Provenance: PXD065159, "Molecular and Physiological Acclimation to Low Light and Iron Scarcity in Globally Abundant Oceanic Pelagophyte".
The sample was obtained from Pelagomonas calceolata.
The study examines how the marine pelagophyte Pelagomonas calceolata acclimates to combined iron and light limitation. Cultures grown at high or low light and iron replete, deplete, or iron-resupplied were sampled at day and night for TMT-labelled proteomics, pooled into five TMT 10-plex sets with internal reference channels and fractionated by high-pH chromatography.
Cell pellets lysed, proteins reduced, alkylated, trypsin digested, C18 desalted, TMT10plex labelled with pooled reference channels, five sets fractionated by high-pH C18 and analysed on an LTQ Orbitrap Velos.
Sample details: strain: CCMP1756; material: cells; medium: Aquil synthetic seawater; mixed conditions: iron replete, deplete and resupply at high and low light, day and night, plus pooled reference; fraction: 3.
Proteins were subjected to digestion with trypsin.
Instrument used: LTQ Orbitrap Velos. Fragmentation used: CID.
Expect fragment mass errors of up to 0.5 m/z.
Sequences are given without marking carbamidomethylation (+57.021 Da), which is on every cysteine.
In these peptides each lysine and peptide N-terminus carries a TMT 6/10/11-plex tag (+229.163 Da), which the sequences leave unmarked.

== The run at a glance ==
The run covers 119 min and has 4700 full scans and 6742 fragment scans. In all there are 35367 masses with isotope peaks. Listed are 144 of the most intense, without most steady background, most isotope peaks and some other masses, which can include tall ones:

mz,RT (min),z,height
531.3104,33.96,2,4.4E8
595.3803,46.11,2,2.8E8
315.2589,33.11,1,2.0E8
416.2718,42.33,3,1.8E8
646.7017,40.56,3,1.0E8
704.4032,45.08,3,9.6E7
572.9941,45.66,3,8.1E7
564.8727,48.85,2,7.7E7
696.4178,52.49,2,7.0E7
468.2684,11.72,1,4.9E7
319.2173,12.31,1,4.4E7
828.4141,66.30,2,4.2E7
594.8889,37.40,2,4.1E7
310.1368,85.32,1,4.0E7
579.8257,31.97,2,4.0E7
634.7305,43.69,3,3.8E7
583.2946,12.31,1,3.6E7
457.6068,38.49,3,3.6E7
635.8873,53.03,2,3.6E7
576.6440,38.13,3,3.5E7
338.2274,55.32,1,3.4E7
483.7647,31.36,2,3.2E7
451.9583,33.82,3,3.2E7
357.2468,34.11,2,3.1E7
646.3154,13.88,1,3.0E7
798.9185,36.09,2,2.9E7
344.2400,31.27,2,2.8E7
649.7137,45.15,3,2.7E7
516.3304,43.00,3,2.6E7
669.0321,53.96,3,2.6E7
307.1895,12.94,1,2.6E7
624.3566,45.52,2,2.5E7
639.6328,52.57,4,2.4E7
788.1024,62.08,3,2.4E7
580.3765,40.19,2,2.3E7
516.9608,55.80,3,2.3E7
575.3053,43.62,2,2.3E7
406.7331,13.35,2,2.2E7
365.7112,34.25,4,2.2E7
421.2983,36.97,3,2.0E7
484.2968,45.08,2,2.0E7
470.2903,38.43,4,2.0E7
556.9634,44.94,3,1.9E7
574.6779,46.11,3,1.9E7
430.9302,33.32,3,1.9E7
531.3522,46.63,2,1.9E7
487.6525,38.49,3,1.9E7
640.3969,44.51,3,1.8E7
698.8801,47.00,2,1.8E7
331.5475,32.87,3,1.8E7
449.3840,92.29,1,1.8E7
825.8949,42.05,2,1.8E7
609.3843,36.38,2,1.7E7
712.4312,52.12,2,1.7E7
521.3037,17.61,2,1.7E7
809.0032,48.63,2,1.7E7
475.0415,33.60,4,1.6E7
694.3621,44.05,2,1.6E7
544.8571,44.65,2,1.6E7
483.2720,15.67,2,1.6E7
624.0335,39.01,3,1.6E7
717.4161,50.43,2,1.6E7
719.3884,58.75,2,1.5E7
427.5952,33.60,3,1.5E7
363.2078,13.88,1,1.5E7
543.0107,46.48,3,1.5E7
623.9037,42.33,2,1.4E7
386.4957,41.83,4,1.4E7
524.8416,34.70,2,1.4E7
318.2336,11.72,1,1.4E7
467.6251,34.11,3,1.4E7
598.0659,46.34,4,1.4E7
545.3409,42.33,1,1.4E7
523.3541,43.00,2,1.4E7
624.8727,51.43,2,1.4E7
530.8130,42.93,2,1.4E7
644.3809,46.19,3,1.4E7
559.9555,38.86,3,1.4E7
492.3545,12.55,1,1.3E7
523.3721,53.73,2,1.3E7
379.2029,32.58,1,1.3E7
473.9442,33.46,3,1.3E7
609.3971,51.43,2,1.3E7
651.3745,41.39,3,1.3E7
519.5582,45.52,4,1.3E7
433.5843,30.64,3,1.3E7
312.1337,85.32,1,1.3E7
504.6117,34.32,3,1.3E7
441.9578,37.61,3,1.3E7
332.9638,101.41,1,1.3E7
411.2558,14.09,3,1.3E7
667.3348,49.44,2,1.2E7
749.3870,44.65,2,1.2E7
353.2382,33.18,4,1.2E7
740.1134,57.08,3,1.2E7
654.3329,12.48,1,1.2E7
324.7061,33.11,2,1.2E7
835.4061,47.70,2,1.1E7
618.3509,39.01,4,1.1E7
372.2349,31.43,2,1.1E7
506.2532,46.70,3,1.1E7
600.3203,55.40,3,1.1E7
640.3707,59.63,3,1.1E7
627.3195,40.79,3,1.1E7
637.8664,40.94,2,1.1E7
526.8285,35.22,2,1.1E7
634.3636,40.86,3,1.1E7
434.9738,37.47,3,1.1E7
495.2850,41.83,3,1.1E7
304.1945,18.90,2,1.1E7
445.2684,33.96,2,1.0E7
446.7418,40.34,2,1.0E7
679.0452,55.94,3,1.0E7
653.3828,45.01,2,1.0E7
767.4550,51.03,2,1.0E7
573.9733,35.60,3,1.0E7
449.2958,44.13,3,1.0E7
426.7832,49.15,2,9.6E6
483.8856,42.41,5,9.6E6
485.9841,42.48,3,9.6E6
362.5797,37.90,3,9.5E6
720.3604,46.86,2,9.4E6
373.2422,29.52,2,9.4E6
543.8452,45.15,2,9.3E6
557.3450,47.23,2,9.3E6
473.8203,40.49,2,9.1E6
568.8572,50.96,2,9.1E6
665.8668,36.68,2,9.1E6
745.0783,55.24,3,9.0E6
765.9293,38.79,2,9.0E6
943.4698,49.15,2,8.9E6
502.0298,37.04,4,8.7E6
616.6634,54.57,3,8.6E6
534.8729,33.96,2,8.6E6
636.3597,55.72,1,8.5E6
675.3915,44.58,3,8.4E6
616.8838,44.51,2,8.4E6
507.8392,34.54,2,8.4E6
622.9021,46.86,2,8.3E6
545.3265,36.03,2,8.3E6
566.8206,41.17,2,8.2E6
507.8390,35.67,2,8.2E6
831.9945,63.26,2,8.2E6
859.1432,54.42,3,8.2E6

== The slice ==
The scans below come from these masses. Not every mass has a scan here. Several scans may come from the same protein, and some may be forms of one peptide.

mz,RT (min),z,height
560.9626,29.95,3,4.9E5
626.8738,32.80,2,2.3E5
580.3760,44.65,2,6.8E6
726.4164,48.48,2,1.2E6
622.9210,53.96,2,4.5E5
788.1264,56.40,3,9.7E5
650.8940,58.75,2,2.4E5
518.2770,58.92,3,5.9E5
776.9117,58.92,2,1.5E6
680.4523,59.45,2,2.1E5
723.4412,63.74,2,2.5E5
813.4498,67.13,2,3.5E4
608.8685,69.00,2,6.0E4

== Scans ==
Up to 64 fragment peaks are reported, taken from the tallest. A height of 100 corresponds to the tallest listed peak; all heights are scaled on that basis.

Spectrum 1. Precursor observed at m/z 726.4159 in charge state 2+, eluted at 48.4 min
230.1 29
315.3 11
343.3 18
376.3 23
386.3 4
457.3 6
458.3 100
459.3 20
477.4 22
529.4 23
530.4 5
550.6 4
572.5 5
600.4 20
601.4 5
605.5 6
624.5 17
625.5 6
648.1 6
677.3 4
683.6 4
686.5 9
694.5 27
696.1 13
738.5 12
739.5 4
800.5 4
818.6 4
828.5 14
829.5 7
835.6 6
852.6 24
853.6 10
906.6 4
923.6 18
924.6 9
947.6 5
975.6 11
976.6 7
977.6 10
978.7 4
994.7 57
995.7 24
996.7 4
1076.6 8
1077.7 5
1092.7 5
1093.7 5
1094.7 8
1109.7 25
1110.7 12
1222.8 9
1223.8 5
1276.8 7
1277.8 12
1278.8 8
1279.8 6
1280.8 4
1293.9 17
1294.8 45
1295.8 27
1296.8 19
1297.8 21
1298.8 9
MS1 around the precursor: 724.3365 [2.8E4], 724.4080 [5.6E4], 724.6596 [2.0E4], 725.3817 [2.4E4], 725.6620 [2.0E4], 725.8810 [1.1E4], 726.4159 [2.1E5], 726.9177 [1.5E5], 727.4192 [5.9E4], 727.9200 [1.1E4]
Interpreted peaks:
458.3 b2
994.7 y7
1109.7 y8
995.7 y7 isotope
852.6 y5
529.4 b3
376.3 y1
477.4 y2
600.4 b4
459.3 b2 isotope
343.3 b1
923.6 y6
624.5 y3
828.5 b6
738.5 y4
1110.7 y8 isotope
975.6 b7
315.3 a1
977.6 y7-17
853.6 y5 isotope
924.6 y6 isotope
686.5 a5
1076.6 b8
829.5 b6 isotope
835.6 y5-17
625.5 y3 isotope
601.4 b4 isotope
530.4 b3 isotope
572.5 a4
947.6 a7
1092.7 y8-17
1077.7 b8 isotope
739.5 y4 isotope
978.7 y7-17 isotope
800.5 a6
906.6 y6-17
Putative IDs:
#1 LDAANNFTK - 0.99
Protein: Adenosine kinase (PECAL_4P09690, A0A8J2X447)

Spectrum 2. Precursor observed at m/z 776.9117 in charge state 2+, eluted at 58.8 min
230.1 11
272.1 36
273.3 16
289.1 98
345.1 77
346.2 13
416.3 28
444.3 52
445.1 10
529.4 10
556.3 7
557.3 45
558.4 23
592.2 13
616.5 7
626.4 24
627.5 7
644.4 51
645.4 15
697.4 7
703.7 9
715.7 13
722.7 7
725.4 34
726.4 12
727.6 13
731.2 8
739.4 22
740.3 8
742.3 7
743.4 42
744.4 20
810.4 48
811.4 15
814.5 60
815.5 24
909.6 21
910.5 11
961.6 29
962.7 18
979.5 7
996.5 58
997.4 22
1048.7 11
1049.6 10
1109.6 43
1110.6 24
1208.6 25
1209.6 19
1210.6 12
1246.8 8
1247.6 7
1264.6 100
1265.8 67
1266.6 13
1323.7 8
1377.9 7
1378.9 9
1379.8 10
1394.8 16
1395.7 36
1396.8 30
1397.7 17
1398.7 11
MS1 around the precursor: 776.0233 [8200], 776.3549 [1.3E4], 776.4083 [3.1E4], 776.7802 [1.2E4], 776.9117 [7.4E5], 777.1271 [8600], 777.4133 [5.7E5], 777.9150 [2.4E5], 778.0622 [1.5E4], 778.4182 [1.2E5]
Interpreted peaks:
1264.6 b10
289.1 y2
345.1 b1
1265.8 b10 isotope
814.5 b6
996.5 y9
444.3 b2
644.4 b4
810.4 y7
557.3 b3
1109.6 y10
743.4 b5
272.1 y2-17
725.4 b5-18
961.6 b7
416.3 a2
1208.6 y11
815.5 b6 isotope
626.4 b4-18
1110.6 y10 isotope
997.4 y9 isotope
739.4 y6
909.6 y8
744.4 b5 isotope
1209.6 y11 isotope
962.7 b7 isotope
811.4 y7 isotope
645.4 b4 isotope
592.2 y5
726.4 b5-18 isotope
910.5 y8 isotope
1048.7 b8
529.4 a3
445.1 b2 isotope
740.3 y6 isotope
1246.8 b10-18
627.5 b4-18 isotope
979.5 y9-17
616.5 a4
Putative IDs:
#1 DVLSVAFSTDNR - 0.99
Protein: Guanine nucleotide-binding protein subunit beta-like protein (PECAL_4P25320, A0A8J2X520)

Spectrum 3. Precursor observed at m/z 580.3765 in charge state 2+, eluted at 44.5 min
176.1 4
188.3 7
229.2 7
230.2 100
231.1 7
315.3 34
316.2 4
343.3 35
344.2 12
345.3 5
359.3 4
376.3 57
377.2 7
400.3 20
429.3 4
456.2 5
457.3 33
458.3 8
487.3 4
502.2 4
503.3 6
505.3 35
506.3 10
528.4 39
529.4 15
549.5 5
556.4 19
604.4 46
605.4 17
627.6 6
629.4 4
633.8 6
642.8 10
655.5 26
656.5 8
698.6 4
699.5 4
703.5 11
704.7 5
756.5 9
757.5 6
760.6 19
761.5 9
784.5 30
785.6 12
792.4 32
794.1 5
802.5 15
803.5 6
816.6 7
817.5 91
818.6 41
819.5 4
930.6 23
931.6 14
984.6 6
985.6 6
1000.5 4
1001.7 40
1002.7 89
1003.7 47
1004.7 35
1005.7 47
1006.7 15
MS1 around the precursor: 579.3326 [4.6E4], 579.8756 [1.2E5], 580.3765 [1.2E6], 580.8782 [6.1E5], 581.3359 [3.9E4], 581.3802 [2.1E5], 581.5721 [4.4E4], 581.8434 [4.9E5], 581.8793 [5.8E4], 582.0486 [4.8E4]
Interpreted peaks:
817.5 y6
376.3 y1
604.4 y3
818.6 y6 isotope
343.3 b1
505.3 y2
315.3 a1
457.3 b3
784.5 b6
655.5 b5
400.3 b2
760.6 y5
556.4 b4
605.4 y3 isotope
785.6 b6 isotope
703.5 y4
506.3 y2 isotope
756.5 a6
761.5 y5 isotope
656.5 b5 isotope
458.3 b3 isotope
377.2 y1 isotope
704.7 y4 isotope
487.3 y2-18
429.3 a3
359.3 y1-17
Putative IDs:
#1 IGGVVEK - 0.99
Protein: Sigma 54 modulation/S30EA ribosomal protein C-terminal domain-containing protein (PCAL00307_LOCUS1940, A0A7S3ZKW4)

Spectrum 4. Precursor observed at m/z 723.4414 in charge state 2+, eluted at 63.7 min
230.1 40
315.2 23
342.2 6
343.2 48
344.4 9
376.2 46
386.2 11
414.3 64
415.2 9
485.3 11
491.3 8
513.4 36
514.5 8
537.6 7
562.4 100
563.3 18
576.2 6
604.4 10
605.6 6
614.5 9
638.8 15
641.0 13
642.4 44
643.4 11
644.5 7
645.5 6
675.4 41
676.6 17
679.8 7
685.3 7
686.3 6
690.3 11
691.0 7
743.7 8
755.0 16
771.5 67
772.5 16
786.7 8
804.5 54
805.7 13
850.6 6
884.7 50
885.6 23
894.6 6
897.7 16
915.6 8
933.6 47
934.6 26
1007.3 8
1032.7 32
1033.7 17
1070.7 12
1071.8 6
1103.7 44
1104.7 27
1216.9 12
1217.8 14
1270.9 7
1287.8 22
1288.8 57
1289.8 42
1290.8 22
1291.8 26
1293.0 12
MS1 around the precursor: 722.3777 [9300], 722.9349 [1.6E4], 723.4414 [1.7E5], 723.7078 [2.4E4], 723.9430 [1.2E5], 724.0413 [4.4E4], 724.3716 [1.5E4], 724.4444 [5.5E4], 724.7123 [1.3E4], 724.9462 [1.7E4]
Interpreted peaks:
562.4 y2
771.5 b5
414.3 b2
804.5 y4
343.2 b1
933.6 y5
376.2 y1
1103.7 y7
642.4 b4
675.4 y3
513.4 b3
1032.7 y6
1104.7 y7 isotope
934.6 y5 isotope
315.2 a1
563.3 y2 isotope
1033.7 y6 isotope
676.6 y3 isotope
772.5 b5 isotope
805.7 y4 isotope
1070.7 b7
386.2 a2
643.4 b4 isotope
485.3 a3
415.2 b2 isotope
614.5 a4
514.5 b3 isotope
915.6 y5-18
1071.8 b7 isotope
Putative IDs:
#1 LAVEEIWK - 0.99
Protein: Saposin B-type domain-containing protein (PECAL_1P09920, A0A8J2SBR3)

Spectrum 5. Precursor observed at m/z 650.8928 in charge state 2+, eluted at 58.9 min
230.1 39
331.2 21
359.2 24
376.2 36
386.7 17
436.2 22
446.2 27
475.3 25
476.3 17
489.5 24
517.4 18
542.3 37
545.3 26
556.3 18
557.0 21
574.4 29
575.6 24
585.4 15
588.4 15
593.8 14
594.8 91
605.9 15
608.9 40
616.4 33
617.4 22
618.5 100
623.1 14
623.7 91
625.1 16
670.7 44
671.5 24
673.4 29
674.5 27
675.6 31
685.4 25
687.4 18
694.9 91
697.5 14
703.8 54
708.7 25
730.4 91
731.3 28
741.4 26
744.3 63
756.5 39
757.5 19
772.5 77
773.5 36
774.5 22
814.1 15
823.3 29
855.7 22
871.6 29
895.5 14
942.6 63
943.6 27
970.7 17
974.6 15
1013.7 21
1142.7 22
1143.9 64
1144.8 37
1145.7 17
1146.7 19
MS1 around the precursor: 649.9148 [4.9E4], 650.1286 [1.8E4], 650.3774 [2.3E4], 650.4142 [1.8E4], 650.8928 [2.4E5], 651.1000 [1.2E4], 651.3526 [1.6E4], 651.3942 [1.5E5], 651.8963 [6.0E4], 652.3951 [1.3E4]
Interpreted peaks:
772.5 b6
942.6 y10
756.5 y8
773.5 b6 isotope
616.4 b4
673.4 b5
871.6 b7
943.6 y10 isotope
446.2 b2
545.3 b3
685.4 y7
359.2 b1 or y3
855.7 y9
331.2 a1
1013.7 b9
757.5 y8 isotope
517.4 a3
588.4 a4
Putative IDs:
#1 ESVAGVVAALR - 0.99
Protein: Apple domain-containing protein (PECAL_3P26310, A0A8J2WXN7)

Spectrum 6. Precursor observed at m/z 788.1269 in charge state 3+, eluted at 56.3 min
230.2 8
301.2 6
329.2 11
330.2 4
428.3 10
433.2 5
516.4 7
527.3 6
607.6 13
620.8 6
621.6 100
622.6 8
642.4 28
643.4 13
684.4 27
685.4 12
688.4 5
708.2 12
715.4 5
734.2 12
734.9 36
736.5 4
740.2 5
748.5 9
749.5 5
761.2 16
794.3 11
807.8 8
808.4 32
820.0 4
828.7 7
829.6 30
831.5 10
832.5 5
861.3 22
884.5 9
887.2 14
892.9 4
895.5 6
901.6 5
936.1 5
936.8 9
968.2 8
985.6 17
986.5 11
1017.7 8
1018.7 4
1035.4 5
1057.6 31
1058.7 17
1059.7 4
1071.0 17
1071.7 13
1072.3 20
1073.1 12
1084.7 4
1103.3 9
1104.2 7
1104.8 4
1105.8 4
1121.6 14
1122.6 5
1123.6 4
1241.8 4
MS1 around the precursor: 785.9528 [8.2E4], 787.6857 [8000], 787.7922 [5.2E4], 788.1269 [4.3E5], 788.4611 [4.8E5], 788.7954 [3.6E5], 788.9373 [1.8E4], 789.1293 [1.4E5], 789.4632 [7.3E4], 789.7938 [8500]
Interpreted peaks:
621.6 b7^2+
734.9 b9^2+
808.4 b10^2+
642.4 b4
861.3 y11^2+
1121.6 y8
643.4 b4 isotope
329.2 b1
428.3 b2
884.5 b6
748.5 y5
1017.7 y14^2+
968.2 y13^2+
895.5 y6
301.2 a1
527.3 b3
433.2 y2
740.2 y9^2+
749.5 y5 isotope
1122.6 y8 isotope
1241.8 b7
Putative IDs:
#1 VVVDELKPEFPAM(+15.99)GK - 0.99
Protein: Guanine nucleotide-binding protein subunit beta-like protein (PECAL_4P25320, A0A8J2X520)

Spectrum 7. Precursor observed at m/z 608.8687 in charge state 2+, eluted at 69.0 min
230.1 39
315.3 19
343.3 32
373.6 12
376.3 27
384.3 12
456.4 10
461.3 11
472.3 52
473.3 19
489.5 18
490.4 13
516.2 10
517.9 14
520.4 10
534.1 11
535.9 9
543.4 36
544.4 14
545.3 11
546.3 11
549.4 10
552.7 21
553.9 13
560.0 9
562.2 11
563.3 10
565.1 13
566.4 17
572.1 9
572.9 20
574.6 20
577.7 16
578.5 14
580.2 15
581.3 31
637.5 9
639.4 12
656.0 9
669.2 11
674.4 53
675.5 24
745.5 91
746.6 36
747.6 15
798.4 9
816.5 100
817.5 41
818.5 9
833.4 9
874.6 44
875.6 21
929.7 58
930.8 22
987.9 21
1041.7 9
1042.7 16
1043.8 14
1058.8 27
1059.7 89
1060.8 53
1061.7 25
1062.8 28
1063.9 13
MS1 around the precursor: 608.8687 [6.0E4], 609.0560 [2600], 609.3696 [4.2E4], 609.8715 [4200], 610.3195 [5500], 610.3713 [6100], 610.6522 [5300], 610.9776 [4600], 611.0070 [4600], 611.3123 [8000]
Interpreted peaks:
816.5 b6
745.5 y7
929.7 b7
674.4 y6
472.3 y4 or b2
874.6 y8
817.5 b6 isotope
543.4 y5 or b3
746.6 y7 isotope
343.3 b1
675.5 y6 isotope
930.8 b7 isotope
875.6 y8 isotope
315.3 a1
1042.7 b8
798.4 b6-18
Putative IDs:
#1 LEAMAALLR - 0.99
Protein: 2-dehydropantoate 2-reductase (PECAL_5P12930, A0A8J2X170)

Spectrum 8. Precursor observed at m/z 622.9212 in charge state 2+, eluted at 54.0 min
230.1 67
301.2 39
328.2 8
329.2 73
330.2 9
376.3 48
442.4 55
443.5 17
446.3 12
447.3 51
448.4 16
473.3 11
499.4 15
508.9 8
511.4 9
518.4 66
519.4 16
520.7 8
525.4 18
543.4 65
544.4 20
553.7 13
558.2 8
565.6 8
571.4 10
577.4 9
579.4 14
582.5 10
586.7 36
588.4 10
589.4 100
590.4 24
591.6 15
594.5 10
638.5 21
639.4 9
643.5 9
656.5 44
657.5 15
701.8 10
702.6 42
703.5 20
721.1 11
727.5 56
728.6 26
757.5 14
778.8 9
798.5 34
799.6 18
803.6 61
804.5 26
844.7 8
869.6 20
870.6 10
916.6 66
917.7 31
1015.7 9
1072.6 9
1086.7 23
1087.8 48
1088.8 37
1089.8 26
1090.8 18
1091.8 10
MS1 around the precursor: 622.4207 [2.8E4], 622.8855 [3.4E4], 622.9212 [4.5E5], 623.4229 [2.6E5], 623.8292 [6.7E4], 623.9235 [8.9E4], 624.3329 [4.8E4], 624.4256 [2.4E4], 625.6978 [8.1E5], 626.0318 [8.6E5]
Interpreted peaks:
589.4 y4
329.2 b1
518.4 y3
916.6 y7
543.4 b3
803.6 y6
727.5 b5
442.4 b2
447.3 y2
376.3 y1
656.5 b4
702.6 y5
301.2 a1
798.5 b6
917.7 y7 isotope
804.5 y6 isotope
728.6 b5 isotope
590.4 y4 isotope
638.5 b4-18
869.6 b7
703.5 y5 isotope
544.4 b3 isotope
525.4 b3-18
799.6 b6 isotope
443.5 b2 isotope
448.4 y2 isotope
519.4 y3 isotope
657.5 b4 isotope
870.6 b7 isotope
639.4 b4-18 isotope
Putative IDs:
#1 VLTLAAAK - 0.99
Protein: Chloride channel protein (PECAL_6P15670, A0A8J2X7H0)

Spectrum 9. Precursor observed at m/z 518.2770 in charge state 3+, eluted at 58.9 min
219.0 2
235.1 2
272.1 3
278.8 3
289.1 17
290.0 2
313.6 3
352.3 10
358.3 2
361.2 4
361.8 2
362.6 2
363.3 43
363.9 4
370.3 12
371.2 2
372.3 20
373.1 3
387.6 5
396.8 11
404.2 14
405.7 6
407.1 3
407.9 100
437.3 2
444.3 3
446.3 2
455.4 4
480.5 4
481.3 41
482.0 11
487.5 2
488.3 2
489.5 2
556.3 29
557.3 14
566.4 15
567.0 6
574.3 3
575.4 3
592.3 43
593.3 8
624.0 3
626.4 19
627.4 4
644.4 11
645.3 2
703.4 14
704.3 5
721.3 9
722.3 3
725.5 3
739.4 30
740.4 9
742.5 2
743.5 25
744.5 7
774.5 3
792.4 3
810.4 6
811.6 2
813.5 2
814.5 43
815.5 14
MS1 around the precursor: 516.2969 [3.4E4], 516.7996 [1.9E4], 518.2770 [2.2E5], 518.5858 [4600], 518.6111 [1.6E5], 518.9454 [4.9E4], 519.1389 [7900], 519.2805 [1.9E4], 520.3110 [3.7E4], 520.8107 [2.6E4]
Same neutral mass as scan 2, at another charge and at about the same time. Shared peaks include scan 2's b2, b4, b5, b6, y2, y5, y6 and y7.
Interpreted peaks:
407.9 b6^2+
592.3 y5
814.5 b6
481.3 b7^2+
739.4 y6
743.5 b5
372.3 b5^2+
626.4 b4-18
289.1 y2
566.4 b9-18^2+
815.5 b6 isotope
404.2 y3
370.3 y6^2+
644.4 b4
396.8 y7-18^2+
740.4 y6 isotope
721.3 y6-18
593.3 y5 isotope
744.5 b5 isotope
405.7 y7^2+
810.4 y7
627.4 b4-18 isotope
455.4 y8^2+
792.4 y7-18
574.3 y5-18
725.5 b5-18
272.1 y2-17
444.3 b2
645.3 b4 isotope
811.6 y7 isotope
Putative IDs:
#1 DVLSVAFSTDNR - 0.99
Protein: Guanine nucleotide-binding protein subunit beta-like protein (PECAL_4P25320, A0A8J2X520)

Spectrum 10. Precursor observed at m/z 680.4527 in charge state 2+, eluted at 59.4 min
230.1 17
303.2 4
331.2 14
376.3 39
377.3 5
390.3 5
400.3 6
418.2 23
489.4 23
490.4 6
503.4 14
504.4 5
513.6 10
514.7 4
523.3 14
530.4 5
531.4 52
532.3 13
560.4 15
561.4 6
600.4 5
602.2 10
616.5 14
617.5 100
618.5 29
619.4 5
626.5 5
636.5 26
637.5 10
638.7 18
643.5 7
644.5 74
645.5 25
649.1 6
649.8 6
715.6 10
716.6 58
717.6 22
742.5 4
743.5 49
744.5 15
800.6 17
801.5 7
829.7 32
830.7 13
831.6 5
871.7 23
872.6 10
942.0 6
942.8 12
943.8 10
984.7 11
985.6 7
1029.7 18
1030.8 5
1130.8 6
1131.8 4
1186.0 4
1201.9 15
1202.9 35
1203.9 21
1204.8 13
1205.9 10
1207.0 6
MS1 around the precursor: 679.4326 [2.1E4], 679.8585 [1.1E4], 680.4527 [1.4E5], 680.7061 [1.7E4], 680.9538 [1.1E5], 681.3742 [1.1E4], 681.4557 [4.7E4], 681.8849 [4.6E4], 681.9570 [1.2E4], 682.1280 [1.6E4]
Interpreted peaks:
617.5 y4
644.5 b4
716.6 y5
531.4 b3
743.5 b5
376.3 y1
829.7 y6
618.5 y4 isotope
645.5 b4 isotope
418.2 b2
489.4 y2
871.7 b7
717.6 y5 isotope
1029.7 y8
800.6 b6
560.4 y3
744.5 b5 isotope
331.2 b1
503.4 a3
616.5 a4
830.7 y6 isotope
532.3 b3 isotope
942.8 y7
984.7 b8
872.6 b7 isotope
715.6 a5
985.6 b8 isotope
801.5 b6 isotope
400.3 b2-18
490.4 y2 isotope
561.4 y3 isotope
626.5 b4-18
1030.8 y8 isotope
377.3 y1 isotope
600.4 y4-17
390.3 a2
303.2 a1
Putative IDs:
#1 TSLLVGALK - 0.99
Protein: phenylalanine--tRNA ligase (PECAL_3P14310, A0A8J2WYT6)

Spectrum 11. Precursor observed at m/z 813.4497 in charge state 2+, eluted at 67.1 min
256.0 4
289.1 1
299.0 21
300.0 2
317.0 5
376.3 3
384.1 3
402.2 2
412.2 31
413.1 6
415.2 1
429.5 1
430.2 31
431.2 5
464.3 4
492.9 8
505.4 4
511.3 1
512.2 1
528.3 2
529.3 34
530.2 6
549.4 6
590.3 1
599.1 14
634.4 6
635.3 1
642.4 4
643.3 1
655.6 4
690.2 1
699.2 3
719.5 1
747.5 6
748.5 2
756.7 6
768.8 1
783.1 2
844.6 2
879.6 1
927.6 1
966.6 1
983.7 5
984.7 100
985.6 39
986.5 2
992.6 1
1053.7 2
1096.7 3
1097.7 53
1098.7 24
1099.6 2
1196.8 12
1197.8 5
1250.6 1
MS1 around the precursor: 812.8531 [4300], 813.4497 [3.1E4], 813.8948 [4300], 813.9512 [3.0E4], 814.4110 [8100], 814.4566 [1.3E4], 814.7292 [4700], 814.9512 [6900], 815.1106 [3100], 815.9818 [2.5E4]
Interpreted peaks: no ion series assigned
Putative IDs: no peptide assigned

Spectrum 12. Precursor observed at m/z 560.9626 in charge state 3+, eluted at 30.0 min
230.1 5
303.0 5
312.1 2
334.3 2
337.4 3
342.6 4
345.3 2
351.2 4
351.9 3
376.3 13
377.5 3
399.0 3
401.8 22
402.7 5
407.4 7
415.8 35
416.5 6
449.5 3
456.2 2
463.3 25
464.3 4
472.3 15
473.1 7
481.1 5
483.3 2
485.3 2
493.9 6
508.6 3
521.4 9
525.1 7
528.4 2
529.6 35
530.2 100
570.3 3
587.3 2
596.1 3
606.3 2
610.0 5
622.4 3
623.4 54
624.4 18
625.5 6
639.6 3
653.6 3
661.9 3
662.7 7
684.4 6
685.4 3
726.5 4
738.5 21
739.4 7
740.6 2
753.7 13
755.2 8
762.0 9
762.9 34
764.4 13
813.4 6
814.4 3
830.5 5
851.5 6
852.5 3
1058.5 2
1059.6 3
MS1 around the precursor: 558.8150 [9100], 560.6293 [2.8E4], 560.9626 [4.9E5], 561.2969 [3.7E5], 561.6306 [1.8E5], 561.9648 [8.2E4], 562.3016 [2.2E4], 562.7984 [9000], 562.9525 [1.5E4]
Interpreted peaks:
530.2 b7^2+
623.4 y3
415.8 b5^2+
463.3 y2
738.5 y4
624.4 y3 isotope
472.3 b6^2+
376.3 y1
739.4 y4 isotope
813.4 b5-17
684.4 b4-17
851.5 y5
830.5 b5
610.0 b8^2+
464.3 y2 isotope
570.3 b3-17
685.4 b4-17 isotope
852.5 y5 isotope
814.4 b5-17 isotope
1058.5 b7
606.3 y3-17
587.3 b3
Putative IDs:
#1 RSNNELDCSK - 0.99
Protein: RmlD-like substrate binding domain-containing protein (PCAL00307_LOCUS3268, A0A7S3ZMC1)

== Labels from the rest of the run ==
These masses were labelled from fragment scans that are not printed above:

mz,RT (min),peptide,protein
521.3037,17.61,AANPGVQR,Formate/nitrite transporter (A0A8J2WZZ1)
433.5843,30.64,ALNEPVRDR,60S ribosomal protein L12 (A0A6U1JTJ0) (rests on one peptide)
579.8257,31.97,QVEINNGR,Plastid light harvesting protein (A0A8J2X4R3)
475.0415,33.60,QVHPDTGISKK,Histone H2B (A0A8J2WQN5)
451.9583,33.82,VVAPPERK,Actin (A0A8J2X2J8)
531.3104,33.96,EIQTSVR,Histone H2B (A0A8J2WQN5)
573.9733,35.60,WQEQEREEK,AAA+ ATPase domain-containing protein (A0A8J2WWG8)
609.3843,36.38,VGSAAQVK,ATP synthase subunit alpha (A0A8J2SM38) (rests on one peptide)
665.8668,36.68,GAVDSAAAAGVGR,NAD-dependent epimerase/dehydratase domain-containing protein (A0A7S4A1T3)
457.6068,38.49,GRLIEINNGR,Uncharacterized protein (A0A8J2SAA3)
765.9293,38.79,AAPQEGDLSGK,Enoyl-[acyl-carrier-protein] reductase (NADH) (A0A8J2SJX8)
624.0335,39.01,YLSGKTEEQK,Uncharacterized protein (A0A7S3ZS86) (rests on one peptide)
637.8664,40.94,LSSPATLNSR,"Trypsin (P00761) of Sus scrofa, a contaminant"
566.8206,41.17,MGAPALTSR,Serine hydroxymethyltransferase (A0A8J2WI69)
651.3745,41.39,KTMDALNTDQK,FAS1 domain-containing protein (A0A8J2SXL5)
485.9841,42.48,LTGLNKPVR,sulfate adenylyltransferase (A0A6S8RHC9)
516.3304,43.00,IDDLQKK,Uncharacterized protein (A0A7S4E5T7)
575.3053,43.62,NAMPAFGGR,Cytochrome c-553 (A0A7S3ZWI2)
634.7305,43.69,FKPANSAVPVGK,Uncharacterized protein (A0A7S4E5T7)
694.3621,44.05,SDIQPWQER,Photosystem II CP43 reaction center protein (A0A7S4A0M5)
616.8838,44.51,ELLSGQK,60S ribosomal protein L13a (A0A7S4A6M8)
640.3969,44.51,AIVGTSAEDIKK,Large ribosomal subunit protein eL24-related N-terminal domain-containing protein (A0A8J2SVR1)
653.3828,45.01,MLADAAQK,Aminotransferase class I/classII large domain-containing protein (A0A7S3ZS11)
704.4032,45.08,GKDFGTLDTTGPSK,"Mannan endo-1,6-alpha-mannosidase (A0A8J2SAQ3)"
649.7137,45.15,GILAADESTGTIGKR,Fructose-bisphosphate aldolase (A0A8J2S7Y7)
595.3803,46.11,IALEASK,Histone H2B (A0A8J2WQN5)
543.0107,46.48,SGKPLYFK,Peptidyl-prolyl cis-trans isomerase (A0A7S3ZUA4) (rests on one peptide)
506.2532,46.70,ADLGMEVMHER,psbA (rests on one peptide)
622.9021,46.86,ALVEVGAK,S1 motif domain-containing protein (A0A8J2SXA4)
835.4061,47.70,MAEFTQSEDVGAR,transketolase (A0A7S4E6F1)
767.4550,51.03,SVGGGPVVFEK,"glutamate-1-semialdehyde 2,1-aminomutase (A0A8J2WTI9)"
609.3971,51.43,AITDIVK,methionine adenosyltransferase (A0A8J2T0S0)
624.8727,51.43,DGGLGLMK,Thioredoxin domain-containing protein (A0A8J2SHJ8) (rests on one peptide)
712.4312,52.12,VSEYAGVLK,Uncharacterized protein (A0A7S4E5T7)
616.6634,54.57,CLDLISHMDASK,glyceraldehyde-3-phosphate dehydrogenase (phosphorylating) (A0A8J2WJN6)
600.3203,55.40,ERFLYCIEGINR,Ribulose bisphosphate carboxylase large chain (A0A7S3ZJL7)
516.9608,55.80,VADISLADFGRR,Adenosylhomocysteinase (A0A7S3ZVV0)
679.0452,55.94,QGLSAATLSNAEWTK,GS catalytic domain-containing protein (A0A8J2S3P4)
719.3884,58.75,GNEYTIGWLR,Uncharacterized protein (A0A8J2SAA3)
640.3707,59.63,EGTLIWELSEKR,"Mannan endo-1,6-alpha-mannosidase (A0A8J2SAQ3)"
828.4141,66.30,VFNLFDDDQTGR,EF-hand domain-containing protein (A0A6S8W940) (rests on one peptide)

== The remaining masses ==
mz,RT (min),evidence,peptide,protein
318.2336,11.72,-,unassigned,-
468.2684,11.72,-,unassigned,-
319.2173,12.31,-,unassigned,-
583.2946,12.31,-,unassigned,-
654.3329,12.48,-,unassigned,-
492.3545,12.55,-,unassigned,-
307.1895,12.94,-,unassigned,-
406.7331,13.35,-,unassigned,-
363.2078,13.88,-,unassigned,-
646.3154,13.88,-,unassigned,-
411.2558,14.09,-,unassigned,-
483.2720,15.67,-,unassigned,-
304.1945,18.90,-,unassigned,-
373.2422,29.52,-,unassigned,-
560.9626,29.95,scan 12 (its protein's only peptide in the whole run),RSNNELDCSK,RmlD-like substrate binding domain-containing protein (A0A7S3ZMC1) (rests on one peptide)
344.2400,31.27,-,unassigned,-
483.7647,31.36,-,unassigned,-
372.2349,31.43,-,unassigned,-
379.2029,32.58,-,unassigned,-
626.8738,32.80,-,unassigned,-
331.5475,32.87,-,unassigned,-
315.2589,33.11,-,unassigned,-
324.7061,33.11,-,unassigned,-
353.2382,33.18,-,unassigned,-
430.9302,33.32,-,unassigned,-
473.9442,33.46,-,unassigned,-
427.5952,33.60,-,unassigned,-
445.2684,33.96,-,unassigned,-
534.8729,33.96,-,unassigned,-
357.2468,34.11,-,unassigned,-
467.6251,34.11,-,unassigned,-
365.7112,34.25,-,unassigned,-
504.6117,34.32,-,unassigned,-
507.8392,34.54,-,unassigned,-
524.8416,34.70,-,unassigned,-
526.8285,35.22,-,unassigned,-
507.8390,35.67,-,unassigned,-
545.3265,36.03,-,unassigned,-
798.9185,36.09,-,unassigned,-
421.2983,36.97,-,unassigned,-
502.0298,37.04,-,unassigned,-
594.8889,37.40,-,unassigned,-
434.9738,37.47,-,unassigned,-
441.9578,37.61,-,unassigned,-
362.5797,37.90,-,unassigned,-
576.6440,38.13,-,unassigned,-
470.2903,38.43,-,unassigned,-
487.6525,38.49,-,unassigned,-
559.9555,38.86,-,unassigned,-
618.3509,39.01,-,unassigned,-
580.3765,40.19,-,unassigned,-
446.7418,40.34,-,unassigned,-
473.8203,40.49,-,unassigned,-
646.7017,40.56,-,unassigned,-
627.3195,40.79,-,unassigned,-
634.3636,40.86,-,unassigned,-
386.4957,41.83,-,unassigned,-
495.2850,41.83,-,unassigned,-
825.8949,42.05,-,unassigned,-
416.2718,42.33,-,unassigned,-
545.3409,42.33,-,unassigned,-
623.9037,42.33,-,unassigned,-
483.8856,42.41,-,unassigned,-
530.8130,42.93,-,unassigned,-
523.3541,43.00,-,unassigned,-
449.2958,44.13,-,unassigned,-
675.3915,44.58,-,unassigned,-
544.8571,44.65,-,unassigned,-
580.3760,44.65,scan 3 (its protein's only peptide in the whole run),IGGVVEK,Sigma 54 modulation/S30EA ribosomal protein C-terminal domain-containing protein (A0A7S3ZKW4) (rests on one peptide)
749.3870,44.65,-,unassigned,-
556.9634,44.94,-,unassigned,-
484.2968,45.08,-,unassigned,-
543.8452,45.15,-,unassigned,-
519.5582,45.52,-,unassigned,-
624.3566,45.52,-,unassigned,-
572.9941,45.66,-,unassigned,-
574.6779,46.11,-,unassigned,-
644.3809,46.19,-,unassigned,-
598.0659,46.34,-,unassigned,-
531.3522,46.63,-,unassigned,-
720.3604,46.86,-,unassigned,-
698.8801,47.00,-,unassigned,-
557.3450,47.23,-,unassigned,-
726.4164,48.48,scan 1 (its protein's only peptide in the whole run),LDAANNFTK,Adenosine kinase (A0A8J2X447) (rests on one peptide)
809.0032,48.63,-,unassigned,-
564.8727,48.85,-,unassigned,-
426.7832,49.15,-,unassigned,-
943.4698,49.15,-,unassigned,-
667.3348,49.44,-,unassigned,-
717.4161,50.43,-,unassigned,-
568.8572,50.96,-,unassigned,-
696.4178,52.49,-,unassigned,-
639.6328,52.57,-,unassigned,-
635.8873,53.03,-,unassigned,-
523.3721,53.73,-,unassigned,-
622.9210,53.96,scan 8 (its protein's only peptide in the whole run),VLTLAAAK,Chloride channel protein (A0A8J2X7H0) (rests on one peptide)
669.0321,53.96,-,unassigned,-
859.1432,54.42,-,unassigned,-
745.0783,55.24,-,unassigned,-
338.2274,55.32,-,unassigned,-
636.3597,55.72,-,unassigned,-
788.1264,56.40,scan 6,VVVDELKPEFPAM(+15.99)GK,Guanine nucleotide-binding protein subunit beta-like protein (A0A8J2X520)
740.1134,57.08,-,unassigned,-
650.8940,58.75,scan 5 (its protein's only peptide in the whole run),ESVAGVVAALR,Apple domain-containing protein (A0A8J2WXN7) (rests on one peptide)
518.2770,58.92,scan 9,DVLSVAFSTDNR,Guanine nucleotide-binding protein subunit beta-like protein (A0A8J2X520)
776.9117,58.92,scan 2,DVLSVAFSTDNR,Guanine nucleotide-binding protein subunit beta-like protein (A0A8J2X520)
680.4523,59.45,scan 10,TSLLVGALK,phenylalanine--tRNA ligase (A0A8J2WYT6)
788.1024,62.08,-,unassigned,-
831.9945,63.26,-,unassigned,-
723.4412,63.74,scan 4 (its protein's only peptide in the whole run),LAVEEIWK,Saposin B-type domain-containing protein (A0A8J2SBR3) (rests on one peptide)
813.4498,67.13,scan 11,unassigned,-
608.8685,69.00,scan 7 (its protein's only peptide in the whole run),LEAMAALLR,2-dehydropantoate 2-reductase (A0A8J2X170) (rests on one peptide)
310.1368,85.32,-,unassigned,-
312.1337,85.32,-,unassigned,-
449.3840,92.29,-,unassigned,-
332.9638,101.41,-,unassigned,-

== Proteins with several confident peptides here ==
- Scans 2, 6 and 9: 2 peptides of Guanine nucleotide-binding protein subunit beta-like protein (PECAL_4P25320, A0A8J2X520). These scans cover residues 110-121 and 268-282 of its 317 residues.